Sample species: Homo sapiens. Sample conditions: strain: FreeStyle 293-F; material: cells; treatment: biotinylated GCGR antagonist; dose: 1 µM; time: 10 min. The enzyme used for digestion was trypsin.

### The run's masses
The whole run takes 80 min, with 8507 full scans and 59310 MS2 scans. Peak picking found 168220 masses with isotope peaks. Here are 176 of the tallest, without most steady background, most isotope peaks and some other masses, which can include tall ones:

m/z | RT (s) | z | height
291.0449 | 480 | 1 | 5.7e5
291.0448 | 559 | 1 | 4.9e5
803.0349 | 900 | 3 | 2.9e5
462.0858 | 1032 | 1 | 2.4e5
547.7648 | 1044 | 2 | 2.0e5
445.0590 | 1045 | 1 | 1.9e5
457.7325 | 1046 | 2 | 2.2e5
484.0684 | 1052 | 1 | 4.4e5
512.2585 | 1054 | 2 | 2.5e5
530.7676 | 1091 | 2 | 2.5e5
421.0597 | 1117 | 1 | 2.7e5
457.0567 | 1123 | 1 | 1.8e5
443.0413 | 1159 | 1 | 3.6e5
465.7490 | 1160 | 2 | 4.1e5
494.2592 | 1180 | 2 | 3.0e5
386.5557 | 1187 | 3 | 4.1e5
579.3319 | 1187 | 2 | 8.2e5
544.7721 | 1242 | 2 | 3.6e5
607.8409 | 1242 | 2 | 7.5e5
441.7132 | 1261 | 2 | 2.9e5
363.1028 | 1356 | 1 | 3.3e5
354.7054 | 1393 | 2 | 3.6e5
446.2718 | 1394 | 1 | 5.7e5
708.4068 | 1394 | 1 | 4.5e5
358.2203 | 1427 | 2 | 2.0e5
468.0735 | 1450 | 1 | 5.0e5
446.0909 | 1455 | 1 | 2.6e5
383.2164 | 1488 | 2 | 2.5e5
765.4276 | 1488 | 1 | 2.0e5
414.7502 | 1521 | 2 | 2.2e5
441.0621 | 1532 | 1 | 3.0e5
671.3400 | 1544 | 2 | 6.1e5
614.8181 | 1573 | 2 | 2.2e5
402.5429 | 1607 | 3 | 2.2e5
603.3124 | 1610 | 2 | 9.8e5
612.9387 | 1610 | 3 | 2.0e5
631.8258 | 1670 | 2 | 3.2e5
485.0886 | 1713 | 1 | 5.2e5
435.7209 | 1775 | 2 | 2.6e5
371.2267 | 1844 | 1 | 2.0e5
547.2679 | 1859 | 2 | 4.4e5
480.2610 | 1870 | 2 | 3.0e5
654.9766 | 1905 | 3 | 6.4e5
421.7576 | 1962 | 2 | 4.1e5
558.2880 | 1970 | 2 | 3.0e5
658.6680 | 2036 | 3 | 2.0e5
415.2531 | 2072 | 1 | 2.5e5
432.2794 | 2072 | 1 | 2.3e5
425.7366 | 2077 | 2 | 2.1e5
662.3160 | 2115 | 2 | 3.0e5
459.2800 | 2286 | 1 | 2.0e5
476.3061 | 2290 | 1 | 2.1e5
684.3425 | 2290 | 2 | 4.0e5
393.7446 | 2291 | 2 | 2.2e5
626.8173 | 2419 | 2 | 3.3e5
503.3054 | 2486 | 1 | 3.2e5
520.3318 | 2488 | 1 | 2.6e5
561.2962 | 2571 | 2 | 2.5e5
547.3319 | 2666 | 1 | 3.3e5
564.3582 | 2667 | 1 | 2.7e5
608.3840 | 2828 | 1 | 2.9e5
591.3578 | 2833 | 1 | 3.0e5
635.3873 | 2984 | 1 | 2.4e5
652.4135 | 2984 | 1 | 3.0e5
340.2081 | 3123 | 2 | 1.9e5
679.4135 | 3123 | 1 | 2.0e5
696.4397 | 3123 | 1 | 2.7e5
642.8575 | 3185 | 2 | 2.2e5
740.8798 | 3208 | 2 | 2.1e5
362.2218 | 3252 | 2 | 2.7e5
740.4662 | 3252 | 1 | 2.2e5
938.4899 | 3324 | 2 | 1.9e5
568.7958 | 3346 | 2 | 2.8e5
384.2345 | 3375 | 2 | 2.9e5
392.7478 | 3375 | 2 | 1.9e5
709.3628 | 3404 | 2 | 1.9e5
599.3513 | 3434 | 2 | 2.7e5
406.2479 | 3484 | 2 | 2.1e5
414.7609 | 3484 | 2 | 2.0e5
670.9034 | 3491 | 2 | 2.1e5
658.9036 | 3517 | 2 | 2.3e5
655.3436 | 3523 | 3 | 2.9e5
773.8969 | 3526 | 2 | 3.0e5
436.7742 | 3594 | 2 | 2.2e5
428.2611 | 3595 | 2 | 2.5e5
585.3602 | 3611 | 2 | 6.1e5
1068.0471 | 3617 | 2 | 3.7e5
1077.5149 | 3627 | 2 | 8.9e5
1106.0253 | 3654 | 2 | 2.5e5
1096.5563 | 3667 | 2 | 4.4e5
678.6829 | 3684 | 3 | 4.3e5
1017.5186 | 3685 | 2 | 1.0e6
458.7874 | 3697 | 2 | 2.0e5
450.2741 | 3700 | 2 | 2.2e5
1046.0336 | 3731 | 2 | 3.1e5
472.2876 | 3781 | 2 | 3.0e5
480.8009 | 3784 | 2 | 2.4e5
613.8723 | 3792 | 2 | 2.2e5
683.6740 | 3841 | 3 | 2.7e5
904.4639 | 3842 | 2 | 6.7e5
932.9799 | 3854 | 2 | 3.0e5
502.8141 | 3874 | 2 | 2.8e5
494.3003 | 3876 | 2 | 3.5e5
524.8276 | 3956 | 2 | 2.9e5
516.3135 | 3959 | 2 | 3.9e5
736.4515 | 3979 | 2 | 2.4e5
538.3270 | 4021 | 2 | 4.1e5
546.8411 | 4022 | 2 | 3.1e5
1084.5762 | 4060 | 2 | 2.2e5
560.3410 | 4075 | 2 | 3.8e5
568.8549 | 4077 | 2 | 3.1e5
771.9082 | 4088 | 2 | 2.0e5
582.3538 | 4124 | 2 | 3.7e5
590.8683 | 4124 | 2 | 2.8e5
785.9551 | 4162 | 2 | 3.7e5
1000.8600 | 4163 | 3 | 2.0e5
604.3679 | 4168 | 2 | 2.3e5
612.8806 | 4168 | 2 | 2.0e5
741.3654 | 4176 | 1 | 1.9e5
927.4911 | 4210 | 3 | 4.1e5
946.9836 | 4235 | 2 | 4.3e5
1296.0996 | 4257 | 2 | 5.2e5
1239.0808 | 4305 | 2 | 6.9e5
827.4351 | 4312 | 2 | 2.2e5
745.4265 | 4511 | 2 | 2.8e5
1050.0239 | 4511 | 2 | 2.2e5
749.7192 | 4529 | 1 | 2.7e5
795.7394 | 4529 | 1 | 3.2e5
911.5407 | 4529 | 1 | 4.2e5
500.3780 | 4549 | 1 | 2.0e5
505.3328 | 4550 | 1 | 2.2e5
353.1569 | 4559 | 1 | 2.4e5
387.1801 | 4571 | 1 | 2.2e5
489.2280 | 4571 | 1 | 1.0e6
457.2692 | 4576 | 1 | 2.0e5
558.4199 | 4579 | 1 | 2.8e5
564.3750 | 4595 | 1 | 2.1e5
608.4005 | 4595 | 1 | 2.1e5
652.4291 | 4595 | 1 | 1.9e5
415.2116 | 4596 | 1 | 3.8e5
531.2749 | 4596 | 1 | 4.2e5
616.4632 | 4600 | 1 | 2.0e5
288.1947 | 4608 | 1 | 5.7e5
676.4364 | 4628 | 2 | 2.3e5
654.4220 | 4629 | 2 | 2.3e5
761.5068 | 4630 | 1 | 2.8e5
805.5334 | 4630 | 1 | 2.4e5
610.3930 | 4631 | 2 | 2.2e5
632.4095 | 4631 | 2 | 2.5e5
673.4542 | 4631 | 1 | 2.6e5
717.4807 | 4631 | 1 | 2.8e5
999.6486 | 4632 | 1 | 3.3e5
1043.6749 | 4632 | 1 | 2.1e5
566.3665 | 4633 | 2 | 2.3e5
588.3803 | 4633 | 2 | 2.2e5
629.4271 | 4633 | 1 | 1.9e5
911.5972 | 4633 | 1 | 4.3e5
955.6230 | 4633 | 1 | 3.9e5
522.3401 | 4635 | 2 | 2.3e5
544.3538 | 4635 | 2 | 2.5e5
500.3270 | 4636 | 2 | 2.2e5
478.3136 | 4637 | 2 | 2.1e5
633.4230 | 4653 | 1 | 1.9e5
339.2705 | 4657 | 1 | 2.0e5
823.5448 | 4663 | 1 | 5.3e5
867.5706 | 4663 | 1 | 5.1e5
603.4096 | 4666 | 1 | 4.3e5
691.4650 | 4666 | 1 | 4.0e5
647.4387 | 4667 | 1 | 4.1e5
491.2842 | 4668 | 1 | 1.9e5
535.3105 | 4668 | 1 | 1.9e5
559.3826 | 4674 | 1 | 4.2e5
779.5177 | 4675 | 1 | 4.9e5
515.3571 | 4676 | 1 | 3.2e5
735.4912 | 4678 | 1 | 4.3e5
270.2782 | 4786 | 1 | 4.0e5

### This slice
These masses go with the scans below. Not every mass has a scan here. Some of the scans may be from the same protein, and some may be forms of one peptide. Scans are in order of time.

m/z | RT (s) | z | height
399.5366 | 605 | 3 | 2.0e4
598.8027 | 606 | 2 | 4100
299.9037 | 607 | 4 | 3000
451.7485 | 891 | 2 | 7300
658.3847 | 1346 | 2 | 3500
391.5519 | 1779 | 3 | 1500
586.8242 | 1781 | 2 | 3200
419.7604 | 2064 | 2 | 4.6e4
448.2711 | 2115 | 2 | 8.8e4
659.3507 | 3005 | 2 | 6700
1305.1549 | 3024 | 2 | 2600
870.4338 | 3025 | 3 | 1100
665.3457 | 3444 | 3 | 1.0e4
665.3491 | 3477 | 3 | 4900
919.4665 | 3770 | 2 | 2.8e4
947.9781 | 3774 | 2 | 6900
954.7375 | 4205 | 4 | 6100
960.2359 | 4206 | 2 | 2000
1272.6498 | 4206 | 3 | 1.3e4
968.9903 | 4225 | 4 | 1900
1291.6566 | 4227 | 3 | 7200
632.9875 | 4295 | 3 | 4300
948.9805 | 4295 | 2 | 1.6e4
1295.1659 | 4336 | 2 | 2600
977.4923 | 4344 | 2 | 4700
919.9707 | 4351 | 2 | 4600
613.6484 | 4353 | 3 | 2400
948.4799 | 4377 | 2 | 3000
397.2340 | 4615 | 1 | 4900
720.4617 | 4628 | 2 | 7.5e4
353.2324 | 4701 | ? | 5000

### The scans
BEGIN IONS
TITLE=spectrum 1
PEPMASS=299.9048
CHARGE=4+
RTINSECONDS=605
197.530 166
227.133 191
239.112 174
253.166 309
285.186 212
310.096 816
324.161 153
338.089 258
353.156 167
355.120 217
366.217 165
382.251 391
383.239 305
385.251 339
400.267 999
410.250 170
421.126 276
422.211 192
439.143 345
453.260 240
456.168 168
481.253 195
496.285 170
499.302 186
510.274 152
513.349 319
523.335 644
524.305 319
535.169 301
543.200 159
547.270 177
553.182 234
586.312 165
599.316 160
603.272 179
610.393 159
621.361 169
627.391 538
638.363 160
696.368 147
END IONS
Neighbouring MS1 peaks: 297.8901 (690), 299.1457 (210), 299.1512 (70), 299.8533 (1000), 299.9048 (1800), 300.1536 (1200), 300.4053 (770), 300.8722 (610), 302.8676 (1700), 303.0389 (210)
Assignment: C(cam)GHTNNLRPK (confidence 98%)
Protein: Ubiquitin-ribosomal protein eL40 fusion protein (UBA52, P62987)
Identified fragments:
- int. HTN, 353.156
- b3, 355.120
- y3-NH3, 383.239
- y3, 400.267
- b4, 456.168
- y9-NH3++, 510.274
- y4, 513.349
- b5-NH3, 553.182
- y5, 627.391

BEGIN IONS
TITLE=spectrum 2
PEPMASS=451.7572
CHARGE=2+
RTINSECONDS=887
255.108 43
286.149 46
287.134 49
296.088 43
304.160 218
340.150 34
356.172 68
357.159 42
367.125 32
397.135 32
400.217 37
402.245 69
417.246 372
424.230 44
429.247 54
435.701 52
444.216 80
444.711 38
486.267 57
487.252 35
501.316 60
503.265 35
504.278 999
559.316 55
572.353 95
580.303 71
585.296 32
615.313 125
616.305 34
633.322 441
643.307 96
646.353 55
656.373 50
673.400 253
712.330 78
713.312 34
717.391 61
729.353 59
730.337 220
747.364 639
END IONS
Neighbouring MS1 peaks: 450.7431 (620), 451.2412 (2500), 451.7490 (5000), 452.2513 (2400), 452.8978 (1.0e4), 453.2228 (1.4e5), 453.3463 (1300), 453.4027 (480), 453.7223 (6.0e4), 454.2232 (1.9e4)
Assignment: TQTAVVQR (confidence 20%) / REISELR (confidence 20%)
More than one peptide fits the precursor and some of the fragments.
Identified fragments under the best match:
- y2-NH3, 286.149
- y3, 402.245
- y4, 501.316
- y5, 572.353
- y6-NH3, 656.373
- y6, 673.400

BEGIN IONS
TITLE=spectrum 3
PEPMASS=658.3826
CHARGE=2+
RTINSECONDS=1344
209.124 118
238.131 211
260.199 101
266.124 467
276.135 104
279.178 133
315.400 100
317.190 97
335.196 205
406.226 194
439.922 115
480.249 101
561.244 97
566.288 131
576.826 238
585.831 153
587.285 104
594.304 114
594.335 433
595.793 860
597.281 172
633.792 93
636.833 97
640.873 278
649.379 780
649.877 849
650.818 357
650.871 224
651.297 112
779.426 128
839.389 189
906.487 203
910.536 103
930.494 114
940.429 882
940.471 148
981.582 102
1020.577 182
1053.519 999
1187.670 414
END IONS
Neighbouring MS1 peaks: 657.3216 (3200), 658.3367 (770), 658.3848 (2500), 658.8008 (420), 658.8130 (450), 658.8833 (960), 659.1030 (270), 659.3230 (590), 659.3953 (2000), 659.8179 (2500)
Assignment: KPALQSSVVATSK (confidence 90%)
Protein: Pinin (PNN, Q9H307)
Identified fragments:
- b2-NH3, 209.124
- b3-H2O, 279.178
- y3, 335.196
- y4, 406.226
- b12-NH3++, 576.826
- y12-NH3++, 585.831
- y12++, 594.335
- parent-H2O++, 649.379
- parent-NH3++, 649.877
- y9, 906.487
- b9, 910.536
- b10, 981.582
- y12, 1187.670

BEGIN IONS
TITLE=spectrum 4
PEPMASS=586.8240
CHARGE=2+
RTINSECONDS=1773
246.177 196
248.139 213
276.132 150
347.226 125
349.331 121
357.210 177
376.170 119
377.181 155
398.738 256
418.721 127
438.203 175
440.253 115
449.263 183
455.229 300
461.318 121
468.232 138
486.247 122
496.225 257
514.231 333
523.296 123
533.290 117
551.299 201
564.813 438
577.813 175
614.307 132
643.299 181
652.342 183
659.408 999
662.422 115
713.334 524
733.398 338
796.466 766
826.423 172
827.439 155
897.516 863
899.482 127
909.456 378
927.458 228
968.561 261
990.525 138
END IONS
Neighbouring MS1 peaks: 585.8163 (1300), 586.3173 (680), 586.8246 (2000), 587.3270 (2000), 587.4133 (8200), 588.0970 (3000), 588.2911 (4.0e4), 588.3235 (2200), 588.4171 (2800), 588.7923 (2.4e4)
Assignment: (cam)-FATHGAALTVK (confidence 90%)
Protein: Paraspeckle component 1 (PSPC1, Q8WXF1)
Identified fragments:
- y2, 246.177
- a2, 248.139
- b2, 276.132
- y3, 347.226
- int. AALT, 357.210
- b3, 377.181
- y8++, 398.738
- y9-H2O++, 440.253
- y9++, 449.263
- b9-H2O++, 455.229
- a4, 486.247
- b4-H2O, 496.225
- b4, 514.231
- parent-H2O++, 577.813
- y7, 659.408
- b7, 713.334
- y8, 796.466
- b8, 826.423
- y9, 897.516
- b9-H2O, 909.456
- b9, 927.458
- y10, 968.561

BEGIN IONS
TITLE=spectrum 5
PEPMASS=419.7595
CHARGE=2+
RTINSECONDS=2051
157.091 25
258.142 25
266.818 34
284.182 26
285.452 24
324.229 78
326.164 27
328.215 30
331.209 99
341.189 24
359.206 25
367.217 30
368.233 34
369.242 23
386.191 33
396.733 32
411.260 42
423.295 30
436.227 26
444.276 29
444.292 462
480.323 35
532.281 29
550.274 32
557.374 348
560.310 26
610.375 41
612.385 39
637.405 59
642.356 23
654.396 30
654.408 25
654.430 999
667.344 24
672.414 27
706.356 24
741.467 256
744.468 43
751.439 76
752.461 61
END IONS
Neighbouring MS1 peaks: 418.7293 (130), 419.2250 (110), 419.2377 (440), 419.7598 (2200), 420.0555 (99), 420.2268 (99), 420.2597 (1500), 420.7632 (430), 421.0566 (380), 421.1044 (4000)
Assignment: PSPLLVGR (confidence 90%)
Protein: Ras GTPase-activating protein-binding protein 2 (G3BP2, Q9UN86) (or a close relative)
Identified fragments:
- int. PLL, 324.229
- y3, 331.209
- int. SPLL, 411.260
- int. PLLV, 423.295
- y4, 444.292
- y5, 557.374
- y6-NH3, 637.405
- y6, 654.430
- y7, 741.467

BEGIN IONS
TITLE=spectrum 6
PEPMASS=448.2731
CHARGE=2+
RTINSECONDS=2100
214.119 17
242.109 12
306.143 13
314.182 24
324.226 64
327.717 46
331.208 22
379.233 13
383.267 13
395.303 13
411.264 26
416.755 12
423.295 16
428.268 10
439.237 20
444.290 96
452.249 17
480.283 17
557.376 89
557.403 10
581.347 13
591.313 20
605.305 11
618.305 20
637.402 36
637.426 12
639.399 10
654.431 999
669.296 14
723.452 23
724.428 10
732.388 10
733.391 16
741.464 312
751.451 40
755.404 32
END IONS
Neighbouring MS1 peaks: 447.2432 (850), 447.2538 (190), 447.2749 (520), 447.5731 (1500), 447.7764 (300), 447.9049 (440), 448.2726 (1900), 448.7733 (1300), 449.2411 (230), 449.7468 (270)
Assignment: (cam)-PSPVGLLR (confidence 35%)
Protein: Isoform 1 of Protein SSUH2 homolog (SSUH2, Q9Y2M2-1), if the peptide is right
Identified fragments:
- a2, 214.119
- b2, 242.109
- y6++, 327.717
- int. VGLL, 383.267
- y5, 557.376
- y6-NH3, 637.402
- y6, 654.431
- y7-H2O, 723.452
- y7-NH3, 724.428
- y7, 741.464

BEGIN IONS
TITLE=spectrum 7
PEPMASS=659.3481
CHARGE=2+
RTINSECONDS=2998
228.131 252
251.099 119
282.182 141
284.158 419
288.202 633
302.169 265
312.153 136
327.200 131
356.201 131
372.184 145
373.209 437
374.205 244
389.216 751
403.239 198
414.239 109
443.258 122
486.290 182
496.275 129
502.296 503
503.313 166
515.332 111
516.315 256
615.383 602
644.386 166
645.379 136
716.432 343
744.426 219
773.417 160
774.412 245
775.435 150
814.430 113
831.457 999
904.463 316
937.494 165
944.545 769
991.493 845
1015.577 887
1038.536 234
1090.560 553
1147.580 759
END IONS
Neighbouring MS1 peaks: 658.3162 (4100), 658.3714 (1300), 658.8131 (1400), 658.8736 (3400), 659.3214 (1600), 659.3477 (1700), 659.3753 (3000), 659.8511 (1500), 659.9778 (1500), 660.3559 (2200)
Assignment: (cam)-LGVSC(cam)EVIDLR (confidence 85%)
Protein: 2-oxoisovalerate dehydrogenase subunit beta, mitochondrial (BCKDHB, P21953)
Identified fragments:
- b2, 228.131
- y2, 288.202
- b3, 327.200
- b4, 414.239
- y4, 516.315
- y5, 615.383
- y6, 744.426
- y7, 904.463
- y8, 991.493
- y9, 1090.560
- y10, 1147.580

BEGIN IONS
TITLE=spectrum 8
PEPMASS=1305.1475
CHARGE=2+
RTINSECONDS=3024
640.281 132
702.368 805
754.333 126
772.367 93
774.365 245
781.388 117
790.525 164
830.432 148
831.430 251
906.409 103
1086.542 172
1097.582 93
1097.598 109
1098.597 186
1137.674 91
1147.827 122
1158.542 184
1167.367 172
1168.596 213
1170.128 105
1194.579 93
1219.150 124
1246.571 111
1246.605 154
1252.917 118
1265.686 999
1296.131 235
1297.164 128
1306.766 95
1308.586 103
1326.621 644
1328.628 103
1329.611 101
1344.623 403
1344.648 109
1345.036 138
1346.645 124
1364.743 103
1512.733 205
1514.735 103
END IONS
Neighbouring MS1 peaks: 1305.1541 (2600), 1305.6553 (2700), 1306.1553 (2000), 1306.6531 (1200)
Assignment: GDTPASATAGDTLSVPAPAVQPEESLK (confidence 90%)
Protein: a variant or close relative of MICOS complex subunit MIC60 (IMMT, Q16891)
Identified fragments:
- y6, 702.368
- b9-H2O, 754.333
- y7, 830.432
- y10, 1097.582
- b13, 1158.542
- y24++, 1168.596
- y25++, 1219.150
- y12, 1265.686
- parent-H2O++, 1296.131
- b15-H2O, 1326.621
- b15, 1344.623
- y13, 1364.743
- b17, 1512.733

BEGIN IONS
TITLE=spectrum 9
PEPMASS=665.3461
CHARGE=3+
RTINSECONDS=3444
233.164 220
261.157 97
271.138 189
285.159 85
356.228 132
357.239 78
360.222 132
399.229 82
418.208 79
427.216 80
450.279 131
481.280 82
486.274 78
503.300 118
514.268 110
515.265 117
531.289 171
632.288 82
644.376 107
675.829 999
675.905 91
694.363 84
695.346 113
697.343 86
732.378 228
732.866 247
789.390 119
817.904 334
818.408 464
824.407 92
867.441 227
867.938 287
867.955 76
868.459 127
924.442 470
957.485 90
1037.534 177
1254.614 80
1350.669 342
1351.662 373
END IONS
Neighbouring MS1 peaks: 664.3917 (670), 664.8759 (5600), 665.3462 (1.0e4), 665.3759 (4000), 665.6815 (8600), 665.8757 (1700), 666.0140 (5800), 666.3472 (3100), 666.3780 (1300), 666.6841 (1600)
Assignment: LFVGNLPTDITEEDFKR (confidence 99%)
Protein: Paraspeckle component 1 (PSPC1, Q8WXF1)
Identified fragments:
- a2, 233.164
- b2, 261.157
- int. VGN, 271.138
- b3, 360.222
- int. FVGN, 418.208
- int. LPTD, 427.216
- y3, 450.279
- a5, 503.300
- b5-NH3, 514.268
- b5, 531.289
- b6, 644.376
- y11++, 675.829
- y5, 694.363
- y12++, 732.378
- y13++, 789.390
- y14++, 817.904
- y14++ isotope, 818.408
- y15++, 867.441
- y15++ isotope, 867.938
- y7, 924.442
- b9, 957.485
- y8, 1037.534
- y11, 1350.669
- y11 isotope, 1351.662

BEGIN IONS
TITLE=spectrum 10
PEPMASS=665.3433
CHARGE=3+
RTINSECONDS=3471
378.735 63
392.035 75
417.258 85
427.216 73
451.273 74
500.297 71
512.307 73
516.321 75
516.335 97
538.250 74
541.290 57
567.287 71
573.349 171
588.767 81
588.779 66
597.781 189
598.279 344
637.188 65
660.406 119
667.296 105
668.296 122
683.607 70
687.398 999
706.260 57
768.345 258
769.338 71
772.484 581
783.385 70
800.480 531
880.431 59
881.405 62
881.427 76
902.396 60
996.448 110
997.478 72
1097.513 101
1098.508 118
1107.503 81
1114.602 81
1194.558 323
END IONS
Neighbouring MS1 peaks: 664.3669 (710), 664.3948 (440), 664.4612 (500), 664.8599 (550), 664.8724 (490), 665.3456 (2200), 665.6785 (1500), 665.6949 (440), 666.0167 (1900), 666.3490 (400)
Assignment: RLFVGNLPTDITEEDFK (confidence 99%)
Protein: Paraspeckle component 1 (PSPC1, Q8WXF1)
Identified fragments:
- b3, 417.258
- b4, 516.335
- y4, 538.250
- b5, 573.349
- y10-H2O++, 588.779
- y10++, 597.781
- y5, 667.296
- b6, 687.398
- y6, 768.345
- a7, 772.484
- b7, 800.480
- y7, 881.427
- y8, 996.448
- y9, 1097.513
- y9 isotope, 1098.508
- y10, 1194.558

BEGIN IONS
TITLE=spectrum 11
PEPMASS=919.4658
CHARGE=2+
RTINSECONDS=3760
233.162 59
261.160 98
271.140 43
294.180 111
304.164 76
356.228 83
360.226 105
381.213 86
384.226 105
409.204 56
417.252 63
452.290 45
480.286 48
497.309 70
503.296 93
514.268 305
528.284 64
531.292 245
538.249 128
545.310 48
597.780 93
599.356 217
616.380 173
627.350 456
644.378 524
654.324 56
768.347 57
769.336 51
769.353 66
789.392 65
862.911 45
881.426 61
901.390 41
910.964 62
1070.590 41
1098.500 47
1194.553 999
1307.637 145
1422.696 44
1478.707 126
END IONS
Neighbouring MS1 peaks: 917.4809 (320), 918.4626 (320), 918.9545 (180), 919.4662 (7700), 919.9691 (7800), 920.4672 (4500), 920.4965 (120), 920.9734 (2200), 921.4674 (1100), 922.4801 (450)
Compared with scan 10, this peptide measures about 156.09 Da lighter. Shared peaks include scan 10's y4, y6, y7, y10 and y10++. Shifted by that mass: that scan's b3 to 261.160 (b2 here), b5 to 417.252 (b4 here), b7 to 644.378 (b6 here).
Assignment: LFVGNLPTDITEEDFK (confidence 99%)
Protein: Paraspeckle component 1 (PSPC1, Q8WXF1)
Identified fragments:
- a2, 233.162
- b2, 261.160
- int. VGN, 271.140
- y2, 294.180
- int. FVG, 304.164
- b3, 360.226
- int. VGNL, 384.226
- y3, 409.204
- b4, 417.252
- a5, 503.296
- b5-NH3, 514.268
- b5, 531.292
- y4, 538.249
- y10++, 597.780
- a6, 616.380
- b6-NH3, 627.350
- b6, 644.378
- y11++, 654.324
- y6, 768.347
- y14++, 789.392
- y15++, 862.911
- y7, 881.426
- parent-NH3++, 910.964
- b10, 1070.590
- y10, 1194.553
- y11, 1307.637
- y13, 1478.707

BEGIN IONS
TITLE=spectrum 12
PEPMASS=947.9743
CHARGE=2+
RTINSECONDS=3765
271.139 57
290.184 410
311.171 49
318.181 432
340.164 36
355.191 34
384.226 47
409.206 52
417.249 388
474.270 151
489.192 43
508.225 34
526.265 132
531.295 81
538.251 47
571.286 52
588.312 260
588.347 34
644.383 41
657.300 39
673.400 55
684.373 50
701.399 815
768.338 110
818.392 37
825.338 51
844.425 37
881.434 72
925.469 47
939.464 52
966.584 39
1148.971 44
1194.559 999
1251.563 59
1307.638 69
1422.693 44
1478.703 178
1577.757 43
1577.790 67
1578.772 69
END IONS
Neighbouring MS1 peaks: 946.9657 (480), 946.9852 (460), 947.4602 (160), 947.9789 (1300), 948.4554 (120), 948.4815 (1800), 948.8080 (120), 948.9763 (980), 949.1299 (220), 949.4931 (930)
Relative to scan 11, the neutral mass is about 57.02 Da heavier. Shared peaks include that scan's y3, y4, y6, y7, y10, y11 and y13. Shifted by that mass: that scan's b2 to 318.181, b3 to 417.249, b4 to 474.270, b5 to 588.312, b6 to 701.399.
Assignment: (cam)-LFVGNLPTDITEEDFK (confidence 75%)
Protein: Paraspeckle component 1 (PSPC1, Q8WXF1), if the peptide is right
Identified fragments:
- int. VGN, 271.139
- a2, 290.184
- b2, 318.181
- int. VGNL, 384.226
- y3, 409.206
- b3, 417.249
- b4, 474.270
- y4, 538.251
- b5-NH3, 571.286
- b5, 588.312
- a6, 673.400
- b6-NH3, 684.373
- b6, 701.399
- y6, 768.338
- y7, 881.434
- parent-NH3++, 939.464
- y10, 1194.559
- y11, 1307.638
- y13, 1478.703
- y14, 1577.757
- y14 isotope, 1578.772

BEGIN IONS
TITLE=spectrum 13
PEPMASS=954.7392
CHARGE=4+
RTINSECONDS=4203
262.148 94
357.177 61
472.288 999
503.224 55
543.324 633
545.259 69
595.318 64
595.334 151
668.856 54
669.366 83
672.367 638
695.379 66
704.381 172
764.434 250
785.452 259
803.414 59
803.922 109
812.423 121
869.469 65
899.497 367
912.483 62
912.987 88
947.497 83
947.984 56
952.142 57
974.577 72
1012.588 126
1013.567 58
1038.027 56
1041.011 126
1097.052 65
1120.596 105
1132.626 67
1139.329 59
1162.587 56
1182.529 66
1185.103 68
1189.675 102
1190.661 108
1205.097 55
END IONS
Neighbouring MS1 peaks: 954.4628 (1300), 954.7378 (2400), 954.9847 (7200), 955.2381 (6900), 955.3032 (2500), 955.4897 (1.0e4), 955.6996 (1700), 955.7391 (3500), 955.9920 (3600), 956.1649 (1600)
Assignment: LLISHEAPLTGGFASEISSTVQEEC(cam)FLNLEAPISR (confidence 90%)
Protein: 2-oxoisovalerate dehydrogenase subunit beta, mitochondrial (BCKDHB, P21953)
Identified fragments:
- y2, 262.148
- int. VQE, 357.177
- y4, 472.288
- y5, 543.324
- b12++, 595.334
- b13++, 668.856
- y6, 672.367
- b14-H2O++, 695.379
- b14++, 704.381
- b7, 764.434
- y7, 785.452
- b16-H2O++, 803.414
- b16-H2O++ isotope, 803.922
- b16++, 812.423
- y8, 899.497
- b18++, 912.483
- b18++ isotope, 912.987
- b9, 974.577
- y9, 1012.588
- y19++, 1097.052
- b11, 1132.626
- b12, 1189.675
- y21++, 1205.097

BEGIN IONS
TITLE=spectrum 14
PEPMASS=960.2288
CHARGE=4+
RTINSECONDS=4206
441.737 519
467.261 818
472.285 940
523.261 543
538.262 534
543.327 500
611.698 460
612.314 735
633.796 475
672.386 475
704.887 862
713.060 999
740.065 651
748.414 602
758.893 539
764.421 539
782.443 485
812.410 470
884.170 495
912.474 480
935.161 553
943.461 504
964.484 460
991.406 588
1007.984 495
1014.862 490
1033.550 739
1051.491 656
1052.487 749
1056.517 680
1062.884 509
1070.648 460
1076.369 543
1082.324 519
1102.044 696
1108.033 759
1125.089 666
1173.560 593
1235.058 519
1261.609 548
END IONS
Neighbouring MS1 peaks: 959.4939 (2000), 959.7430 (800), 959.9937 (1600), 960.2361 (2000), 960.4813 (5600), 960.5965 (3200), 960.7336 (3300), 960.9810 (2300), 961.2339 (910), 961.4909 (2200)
Assignment: LLISHEAPLTGGFASEISSTVQEEC(cam)FLNLEAPISR plus a sodium ion in place of a proton (+21.982 Da), site not determined (confidence 40%)
Protein: 2-oxoisovalerate dehydrogenase subunit beta, mitochondrial (BCKDHB, P21953), if the peptide is right
Identified fragments:
- y8-NH3++, 441.737
- y4, 472.285
- y5, 543.327
- b7, 764.421
- b16++, 812.410
- b18++, 912.474
- y17++, 1007.984
- y18++, 1051.491
- y19++, 1108.033

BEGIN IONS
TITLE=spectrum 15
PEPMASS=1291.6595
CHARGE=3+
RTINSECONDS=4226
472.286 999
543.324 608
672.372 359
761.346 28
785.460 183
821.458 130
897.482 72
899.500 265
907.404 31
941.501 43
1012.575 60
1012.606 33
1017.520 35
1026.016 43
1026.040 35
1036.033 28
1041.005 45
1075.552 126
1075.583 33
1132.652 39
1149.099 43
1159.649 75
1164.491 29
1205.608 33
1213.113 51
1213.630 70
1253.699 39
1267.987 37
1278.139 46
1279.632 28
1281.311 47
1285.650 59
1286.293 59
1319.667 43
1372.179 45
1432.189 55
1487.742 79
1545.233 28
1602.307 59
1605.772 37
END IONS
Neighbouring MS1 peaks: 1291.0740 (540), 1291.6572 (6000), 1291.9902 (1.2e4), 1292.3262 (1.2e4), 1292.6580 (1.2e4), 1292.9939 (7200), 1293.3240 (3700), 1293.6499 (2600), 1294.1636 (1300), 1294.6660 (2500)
Assignment: (cam)-LLISHEAPLTGGFASEISSTVQEEC(cam)FLNLEAPISR (confidence 15%) / LLISH(cam)EAPLTGGFASEISSTVQEEC(cam)FLNLEAPISR (confidence 15%)
Positional isomers that this scan does not fully resolve.
Protein: 2-oxoisovalerate dehydrogenase subunit beta, mitochondrial (BCKDHB, P21953), if the peptide is right
Identified fragments under the best match:
- y4, 472.286
- y5, 543.324
- y6, 672.372
- y7, 785.460
- b7, 821.458
- b17++, 897.482
- y8, 899.500
- y9, 1012.575
- b20-H2O++, 1026.016
- b21-H2O++, 1075.552
- b10, 1132.652
- y10, 1159.649
- b23++, 1213.113
- parent-H2O+++, 1285.650
- y11, 1319.667
- b27++, 1487.742

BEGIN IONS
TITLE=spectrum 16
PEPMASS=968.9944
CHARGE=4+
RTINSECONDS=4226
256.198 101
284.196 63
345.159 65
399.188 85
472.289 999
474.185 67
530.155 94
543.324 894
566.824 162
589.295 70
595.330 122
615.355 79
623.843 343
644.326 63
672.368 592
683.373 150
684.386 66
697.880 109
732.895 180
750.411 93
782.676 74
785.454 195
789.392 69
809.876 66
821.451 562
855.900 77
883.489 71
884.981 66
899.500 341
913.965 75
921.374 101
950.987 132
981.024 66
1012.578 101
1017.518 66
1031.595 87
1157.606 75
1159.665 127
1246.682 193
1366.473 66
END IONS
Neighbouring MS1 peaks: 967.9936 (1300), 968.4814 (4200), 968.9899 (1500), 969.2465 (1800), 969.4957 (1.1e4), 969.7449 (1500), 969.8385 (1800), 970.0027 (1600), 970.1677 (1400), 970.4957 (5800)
Assignment: (cam)-LLISHEAPLTGGFASEISSTVQEEC(cam)FLNLEAPISR (confidence 35%)
Protein: 2-oxoisovalerate dehydrogenase subunit beta, mitochondrial (BCKDHB, P21953), if the peptide is right
Identified fragments:
- a2, 256.198
- b2, 284.196
- y4, 472.289
- y5, 543.324
- b10++, 566.824
- b11++, 595.330
- b12++, 623.843
- y6, 672.368
- b14++, 732.895
- b6, 750.411
- y7, 785.454
- y13++, 789.392
- b7, 821.451
- y8, 899.500
- y9, 1012.578
- b9, 1031.595
- y10, 1159.665
- b12, 1246.682

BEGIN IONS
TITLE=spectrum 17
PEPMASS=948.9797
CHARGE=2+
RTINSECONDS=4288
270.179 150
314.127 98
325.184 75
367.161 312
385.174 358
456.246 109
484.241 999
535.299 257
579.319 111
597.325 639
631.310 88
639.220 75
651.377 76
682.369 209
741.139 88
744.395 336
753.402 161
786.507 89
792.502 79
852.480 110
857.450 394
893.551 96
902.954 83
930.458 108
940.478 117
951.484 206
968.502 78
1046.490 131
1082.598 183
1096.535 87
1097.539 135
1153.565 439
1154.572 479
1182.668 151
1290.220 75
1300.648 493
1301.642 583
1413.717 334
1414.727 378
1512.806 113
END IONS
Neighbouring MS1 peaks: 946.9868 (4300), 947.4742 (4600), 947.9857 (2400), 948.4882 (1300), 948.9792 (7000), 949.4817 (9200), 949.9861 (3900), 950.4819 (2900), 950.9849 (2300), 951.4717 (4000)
Assignment: DPTAVIFGEDVAFGGVFR (confidence 99%)
Protein: 2-oxoisovalerate dehydrogenase subunit beta, mitochondrial (BCKDHB, P21953)
Identified fragments:
- b4-H2O, 367.161
- b4, 385.174
- a5, 456.246
- b5, 484.241
- y5, 535.299
- b6-H2O, 579.319
- b6, 597.325
- y6, 682.369
- b7, 744.395
- y7, 753.402
- y8, 852.480
- b9, 930.458
- y10, 1096.535
- y11, 1153.565
- y11 isotope, 1154.572
- y13, 1413.717
- y13 isotope, 1414.727

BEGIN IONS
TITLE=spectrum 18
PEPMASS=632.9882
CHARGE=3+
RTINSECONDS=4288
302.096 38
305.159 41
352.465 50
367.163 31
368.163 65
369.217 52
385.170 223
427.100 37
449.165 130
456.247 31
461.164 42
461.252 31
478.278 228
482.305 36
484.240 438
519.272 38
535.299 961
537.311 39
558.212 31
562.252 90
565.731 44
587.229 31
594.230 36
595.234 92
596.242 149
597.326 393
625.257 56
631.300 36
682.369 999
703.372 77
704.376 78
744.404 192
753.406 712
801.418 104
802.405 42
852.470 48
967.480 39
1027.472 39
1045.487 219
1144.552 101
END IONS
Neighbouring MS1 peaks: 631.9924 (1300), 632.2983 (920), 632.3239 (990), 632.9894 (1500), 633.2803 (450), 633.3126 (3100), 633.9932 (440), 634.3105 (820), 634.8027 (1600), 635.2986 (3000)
Same neutral mass as scan 17, in a different charge state and at about the same time. Shared peaks include that scan's b4, b5, b6, y5, y6, y7 and y8.
Assignment: DPTAVIFGEDVAFGGVFR (confidence 98%)
Protein: 2-oxoisovalerate dehydrogenase subunit beta, mitochondrial (BCKDHB, P21953)
Identified fragments:
- y2-NH3, 305.159
- b4-H2O, 367.163
- int. PTAV, 369.217
- b4, 385.170
- int. FGED, 449.165
- a5, 456.247
- y4-NH3, 461.252
- y4, 478.278
- b5, 484.240
- y5, 535.299
- b6, 597.326
- y6, 682.369
- y7, 753.406
- b8, 801.418
- y8, 852.470
- b10-H2O, 1027.472
- b10, 1045.487
- b11, 1144.552

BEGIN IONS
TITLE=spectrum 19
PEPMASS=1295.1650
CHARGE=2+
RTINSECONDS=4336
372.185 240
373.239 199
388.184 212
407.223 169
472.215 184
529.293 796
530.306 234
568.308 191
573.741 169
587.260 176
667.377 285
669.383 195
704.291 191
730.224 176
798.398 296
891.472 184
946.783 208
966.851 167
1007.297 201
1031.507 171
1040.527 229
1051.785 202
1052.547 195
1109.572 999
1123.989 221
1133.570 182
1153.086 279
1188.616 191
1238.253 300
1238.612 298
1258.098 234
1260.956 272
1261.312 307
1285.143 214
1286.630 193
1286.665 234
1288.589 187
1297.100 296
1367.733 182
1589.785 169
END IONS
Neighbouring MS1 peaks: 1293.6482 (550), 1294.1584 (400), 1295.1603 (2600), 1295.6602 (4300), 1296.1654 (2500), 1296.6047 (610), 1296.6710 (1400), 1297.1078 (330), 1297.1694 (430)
Assignment: (cam)-NLSPVVSNELLEQAFSQFGPVEK (confidence 35%)
Protein: Paraspeckle component 1 (PSPC1, Q8WXF1), if the peptide is right
Identified fragments:
- b3, 372.185
- y5, 529.293
- b5, 568.308
- b6, 667.377
- y8, 891.472
- y19-NH3++, 1052.547
- y10, 1109.572
- y21++, 1153.086
- parent-NH3++, 1286.665

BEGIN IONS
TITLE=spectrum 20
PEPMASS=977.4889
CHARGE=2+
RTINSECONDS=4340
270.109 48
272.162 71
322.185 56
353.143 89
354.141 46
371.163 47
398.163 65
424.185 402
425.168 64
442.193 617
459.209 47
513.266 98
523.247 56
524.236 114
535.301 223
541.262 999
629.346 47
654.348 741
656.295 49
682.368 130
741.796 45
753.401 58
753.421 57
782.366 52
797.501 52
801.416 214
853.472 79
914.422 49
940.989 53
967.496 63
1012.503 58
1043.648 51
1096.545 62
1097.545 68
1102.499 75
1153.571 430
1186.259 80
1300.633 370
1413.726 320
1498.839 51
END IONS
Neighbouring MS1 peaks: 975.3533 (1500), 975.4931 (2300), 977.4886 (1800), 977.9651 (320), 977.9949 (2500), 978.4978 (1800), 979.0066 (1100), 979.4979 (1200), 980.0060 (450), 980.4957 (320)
Relative to scan 17, the neutral mass is about 57.02 Da heavier. Recurring here: scan 17's y5, y6, y7, y10, y11 and y13. Shifted by that mass: that scan's b4 to 442.193, b5 to 541.262, b6 to 654.348, b7 to 801.416.
Assignment: (cam)-DPTAVIFGEDVAFGGVFR (confidence 70%)
Protein: 2-oxoisovalerate dehydrogenase subunit beta, mitochondrial (BCKDHB, P21953), if the peptide is right
Identified fragments:
- b2, 270.109
- int. TAV, 272.162
- y2, 322.185
- b3-H2O, 353.143
- b4-H2O, 424.185
- b4, 442.193
- a5, 513.266
- b5-H2O, 523.247
- y5, 535.301
- b5, 541.262
- b6, 654.348
- y6, 682.368
- y7, 753.401
- b7, 801.416
- y9, 967.496
- y10, 1096.545
- y10 isotope, 1097.545
- b10, 1102.499
- y11, 1153.571
- y12, 1300.633
- y13, 1413.726

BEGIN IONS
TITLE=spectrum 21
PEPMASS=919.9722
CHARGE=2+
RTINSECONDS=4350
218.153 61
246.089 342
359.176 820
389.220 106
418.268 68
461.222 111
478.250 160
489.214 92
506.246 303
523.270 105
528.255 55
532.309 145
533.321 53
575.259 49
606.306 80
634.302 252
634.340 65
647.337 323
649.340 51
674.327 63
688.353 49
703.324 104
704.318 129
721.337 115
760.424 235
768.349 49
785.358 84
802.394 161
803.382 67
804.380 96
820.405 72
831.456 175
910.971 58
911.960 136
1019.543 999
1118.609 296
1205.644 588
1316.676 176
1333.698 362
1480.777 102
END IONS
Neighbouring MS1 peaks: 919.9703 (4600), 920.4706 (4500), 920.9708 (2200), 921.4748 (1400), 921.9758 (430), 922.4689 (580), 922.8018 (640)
Assignment: MNLFQSVTSALDNSLAK (confidence 99%)
Protein: 2-oxoisovalerate dehydrogenase subunit beta, mitochondrial (BCKDHB, P21953)
Identified fragments:
- y2, 218.153
- b2, 246.089
- b3, 359.176
- int. LFQ, 389.220
- y4, 418.268
- a4, 478.250
- b4-NH3, 489.214
- b4, 506.246
- y5, 532.309
- a5, 606.306
- b5, 634.302
- y6, 647.337
- b6-H2O, 703.324
- b6-NH3, 704.318
- b6, 721.337
- y7, 760.424
- b7-H2O, 802.394
- b7-NH3, 803.382
- b7, 820.405
- y8, 831.456
- parent-H2O++, 910.971
- y10, 1019.543
- y11, 1118.609
- y12, 1205.644
- y13-NH3, 1316.676
- y13, 1333.698
- y14, 1480.777

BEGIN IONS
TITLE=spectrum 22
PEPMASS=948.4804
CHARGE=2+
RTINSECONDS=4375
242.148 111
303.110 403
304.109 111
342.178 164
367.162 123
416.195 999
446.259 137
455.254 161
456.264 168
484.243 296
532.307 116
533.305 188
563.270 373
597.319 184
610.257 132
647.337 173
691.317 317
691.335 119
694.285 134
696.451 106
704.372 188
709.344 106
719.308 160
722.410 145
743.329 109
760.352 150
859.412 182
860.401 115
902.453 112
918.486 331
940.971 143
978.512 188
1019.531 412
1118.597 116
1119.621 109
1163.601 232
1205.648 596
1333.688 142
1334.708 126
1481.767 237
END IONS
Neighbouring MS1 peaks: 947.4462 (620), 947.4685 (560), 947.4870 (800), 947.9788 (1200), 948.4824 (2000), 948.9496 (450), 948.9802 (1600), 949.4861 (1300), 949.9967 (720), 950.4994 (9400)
Relative to scan 21, this peptide measures about 57.02 Da heavier. Shared peaks include scan 21's y5, y6, y10, y11 and y13. Shifted by that mass: that scan's b2 to 303.110, b3 to 416.195, b5 to 691.317.
Assignment: (cam)-MNLFQSVTSALDNSLAK (confidence 75%)
Protein: 2-oxoisovalerate dehydrogenase subunit beta, mitochondrial (BCKDHB, P21953), if the peptide is right
Identified fragments:
- b2, 303.110
- b3, 416.195
- y5, 532.307
- y6, 647.337
- b5, 691.317
- b7-H2O, 859.412
- b7-NH3, 860.401
- y9, 918.486
- y10, 1019.531
- y11, 1118.597
- y13, 1333.688

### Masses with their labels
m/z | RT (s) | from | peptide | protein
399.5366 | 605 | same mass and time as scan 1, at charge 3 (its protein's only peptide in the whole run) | C(cam)GHTNNLRPK | UBA52 (rests on one peptide)
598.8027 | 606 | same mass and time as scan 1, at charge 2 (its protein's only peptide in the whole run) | C(cam)GHTNNLRPK | UBA52 (rests on one peptide)
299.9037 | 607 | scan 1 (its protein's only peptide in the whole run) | C(cam)GHTNNLRPK | UBA52 (rests on one peptide)
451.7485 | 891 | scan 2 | TQTAVVQR (only a guess) | -
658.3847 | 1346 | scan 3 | KPALQSSVVATSK | PNN
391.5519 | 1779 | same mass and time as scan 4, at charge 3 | (cam)-FATHGAALTVK | PSPC1
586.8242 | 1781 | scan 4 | (cam)-FATHGAALTVK | PSPC1
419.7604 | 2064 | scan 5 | PSPLLVGR | G3BP2 (or a close relative)
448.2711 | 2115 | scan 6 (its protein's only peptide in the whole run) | (cam)-PSPVGLLR (only a guess) | SSUH2, if the peptide is right (rests on one peptide)
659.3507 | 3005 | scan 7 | (cam)-LGVSC(cam)EVIDLR | BCKDHB
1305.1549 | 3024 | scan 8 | GDTPASATAGDTLSVPAPAVQPEESLK | a variant or close relative of IMMT
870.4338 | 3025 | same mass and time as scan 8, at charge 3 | GDTPASATAGDTLSVPAPAVQPEESLK | a variant or close relative of IMMT
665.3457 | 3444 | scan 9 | LFVGNLPTDITEEDFKR | PSPC1
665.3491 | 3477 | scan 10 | RLFVGNLPTDITEEDFK | PSPC1
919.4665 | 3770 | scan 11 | LFVGNLPTDITEEDFK | PSPC1
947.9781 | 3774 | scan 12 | (cam)-LFVGNLPTDITEEDFK (uncertain) | PSPC1, if the peptide is right
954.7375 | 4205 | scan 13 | LLISHEAPLTGGFASEISSTVQEEC(cam)FLNLEAPISR | BCKDHB
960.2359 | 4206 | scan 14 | LLISHEAPLTGGFASEISSTVQEEC(cam)FLNLEAPISR plus a sodium ion in place of a proton (+21.982 Da), site not determined (only a guess) | BCKDHB, if the peptide is right
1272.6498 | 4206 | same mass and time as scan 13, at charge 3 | LLISHEAPLTGGFASEISSTVQEEC(cam)FLNLEAPISR | BCKDHB
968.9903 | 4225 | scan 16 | (cam)-LLISHEAPLTGGFASEISSTVQEEC(cam)FLNLEAPISR (only a guess) | BCKDHB, if the peptide is right
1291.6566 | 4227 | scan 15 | (cam)-LLISHEAPLTGGFASEISSTVQEEC(cam)FLNLEAPISR (only a guess) | BCKDHB, if the peptide is right
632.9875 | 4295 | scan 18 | DPTAVIFGEDVAFGGVFR | BCKDHB
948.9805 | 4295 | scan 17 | DPTAVIFGEDVAFGGVFR | BCKDHB
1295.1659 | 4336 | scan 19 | (cam)-NLSPVVSNELLEQAFSQFGPVEK (only a guess) | PSPC1, if the peptide is right
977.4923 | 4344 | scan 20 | (cam)-DPTAVIFGEDVAFGGVFR (uncertain) | BCKDHB, if the peptide is right
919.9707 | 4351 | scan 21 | MNLFQSVTSALDNSLAK | BCKDHB
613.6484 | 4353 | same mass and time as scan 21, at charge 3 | MNLFQSVTSALDNSLAK | BCKDHB
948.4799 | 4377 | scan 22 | (cam)-MNLFQSVTSALDNSLAK (uncertain) | BCKDHB, if the peptide is right
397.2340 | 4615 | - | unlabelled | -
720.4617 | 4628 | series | probably a PEG-type polymer or detergent, one of a series with steps of C2H4O | -
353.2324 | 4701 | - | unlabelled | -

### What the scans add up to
- Scans 4, 9, 10 and 11: 4 peptides of Paraspeckle component 1 (PSPC1, Q8WXF1). These scans cover residues 83-100 and 151-161 of its 523 residues. Scans 12 and 19 may belong here too.
- Scans 7, 13, 17, 18 and 21: 4 peptides of 2-oxoisovalerate dehydrogenase subunit beta, mitochondrial (BCKDHB, P21953). These scans cover residues 71-105, 295-305 and 325-359 of its 392 residues. Scans 14, 15, 16, 20 and 22 may belong here too.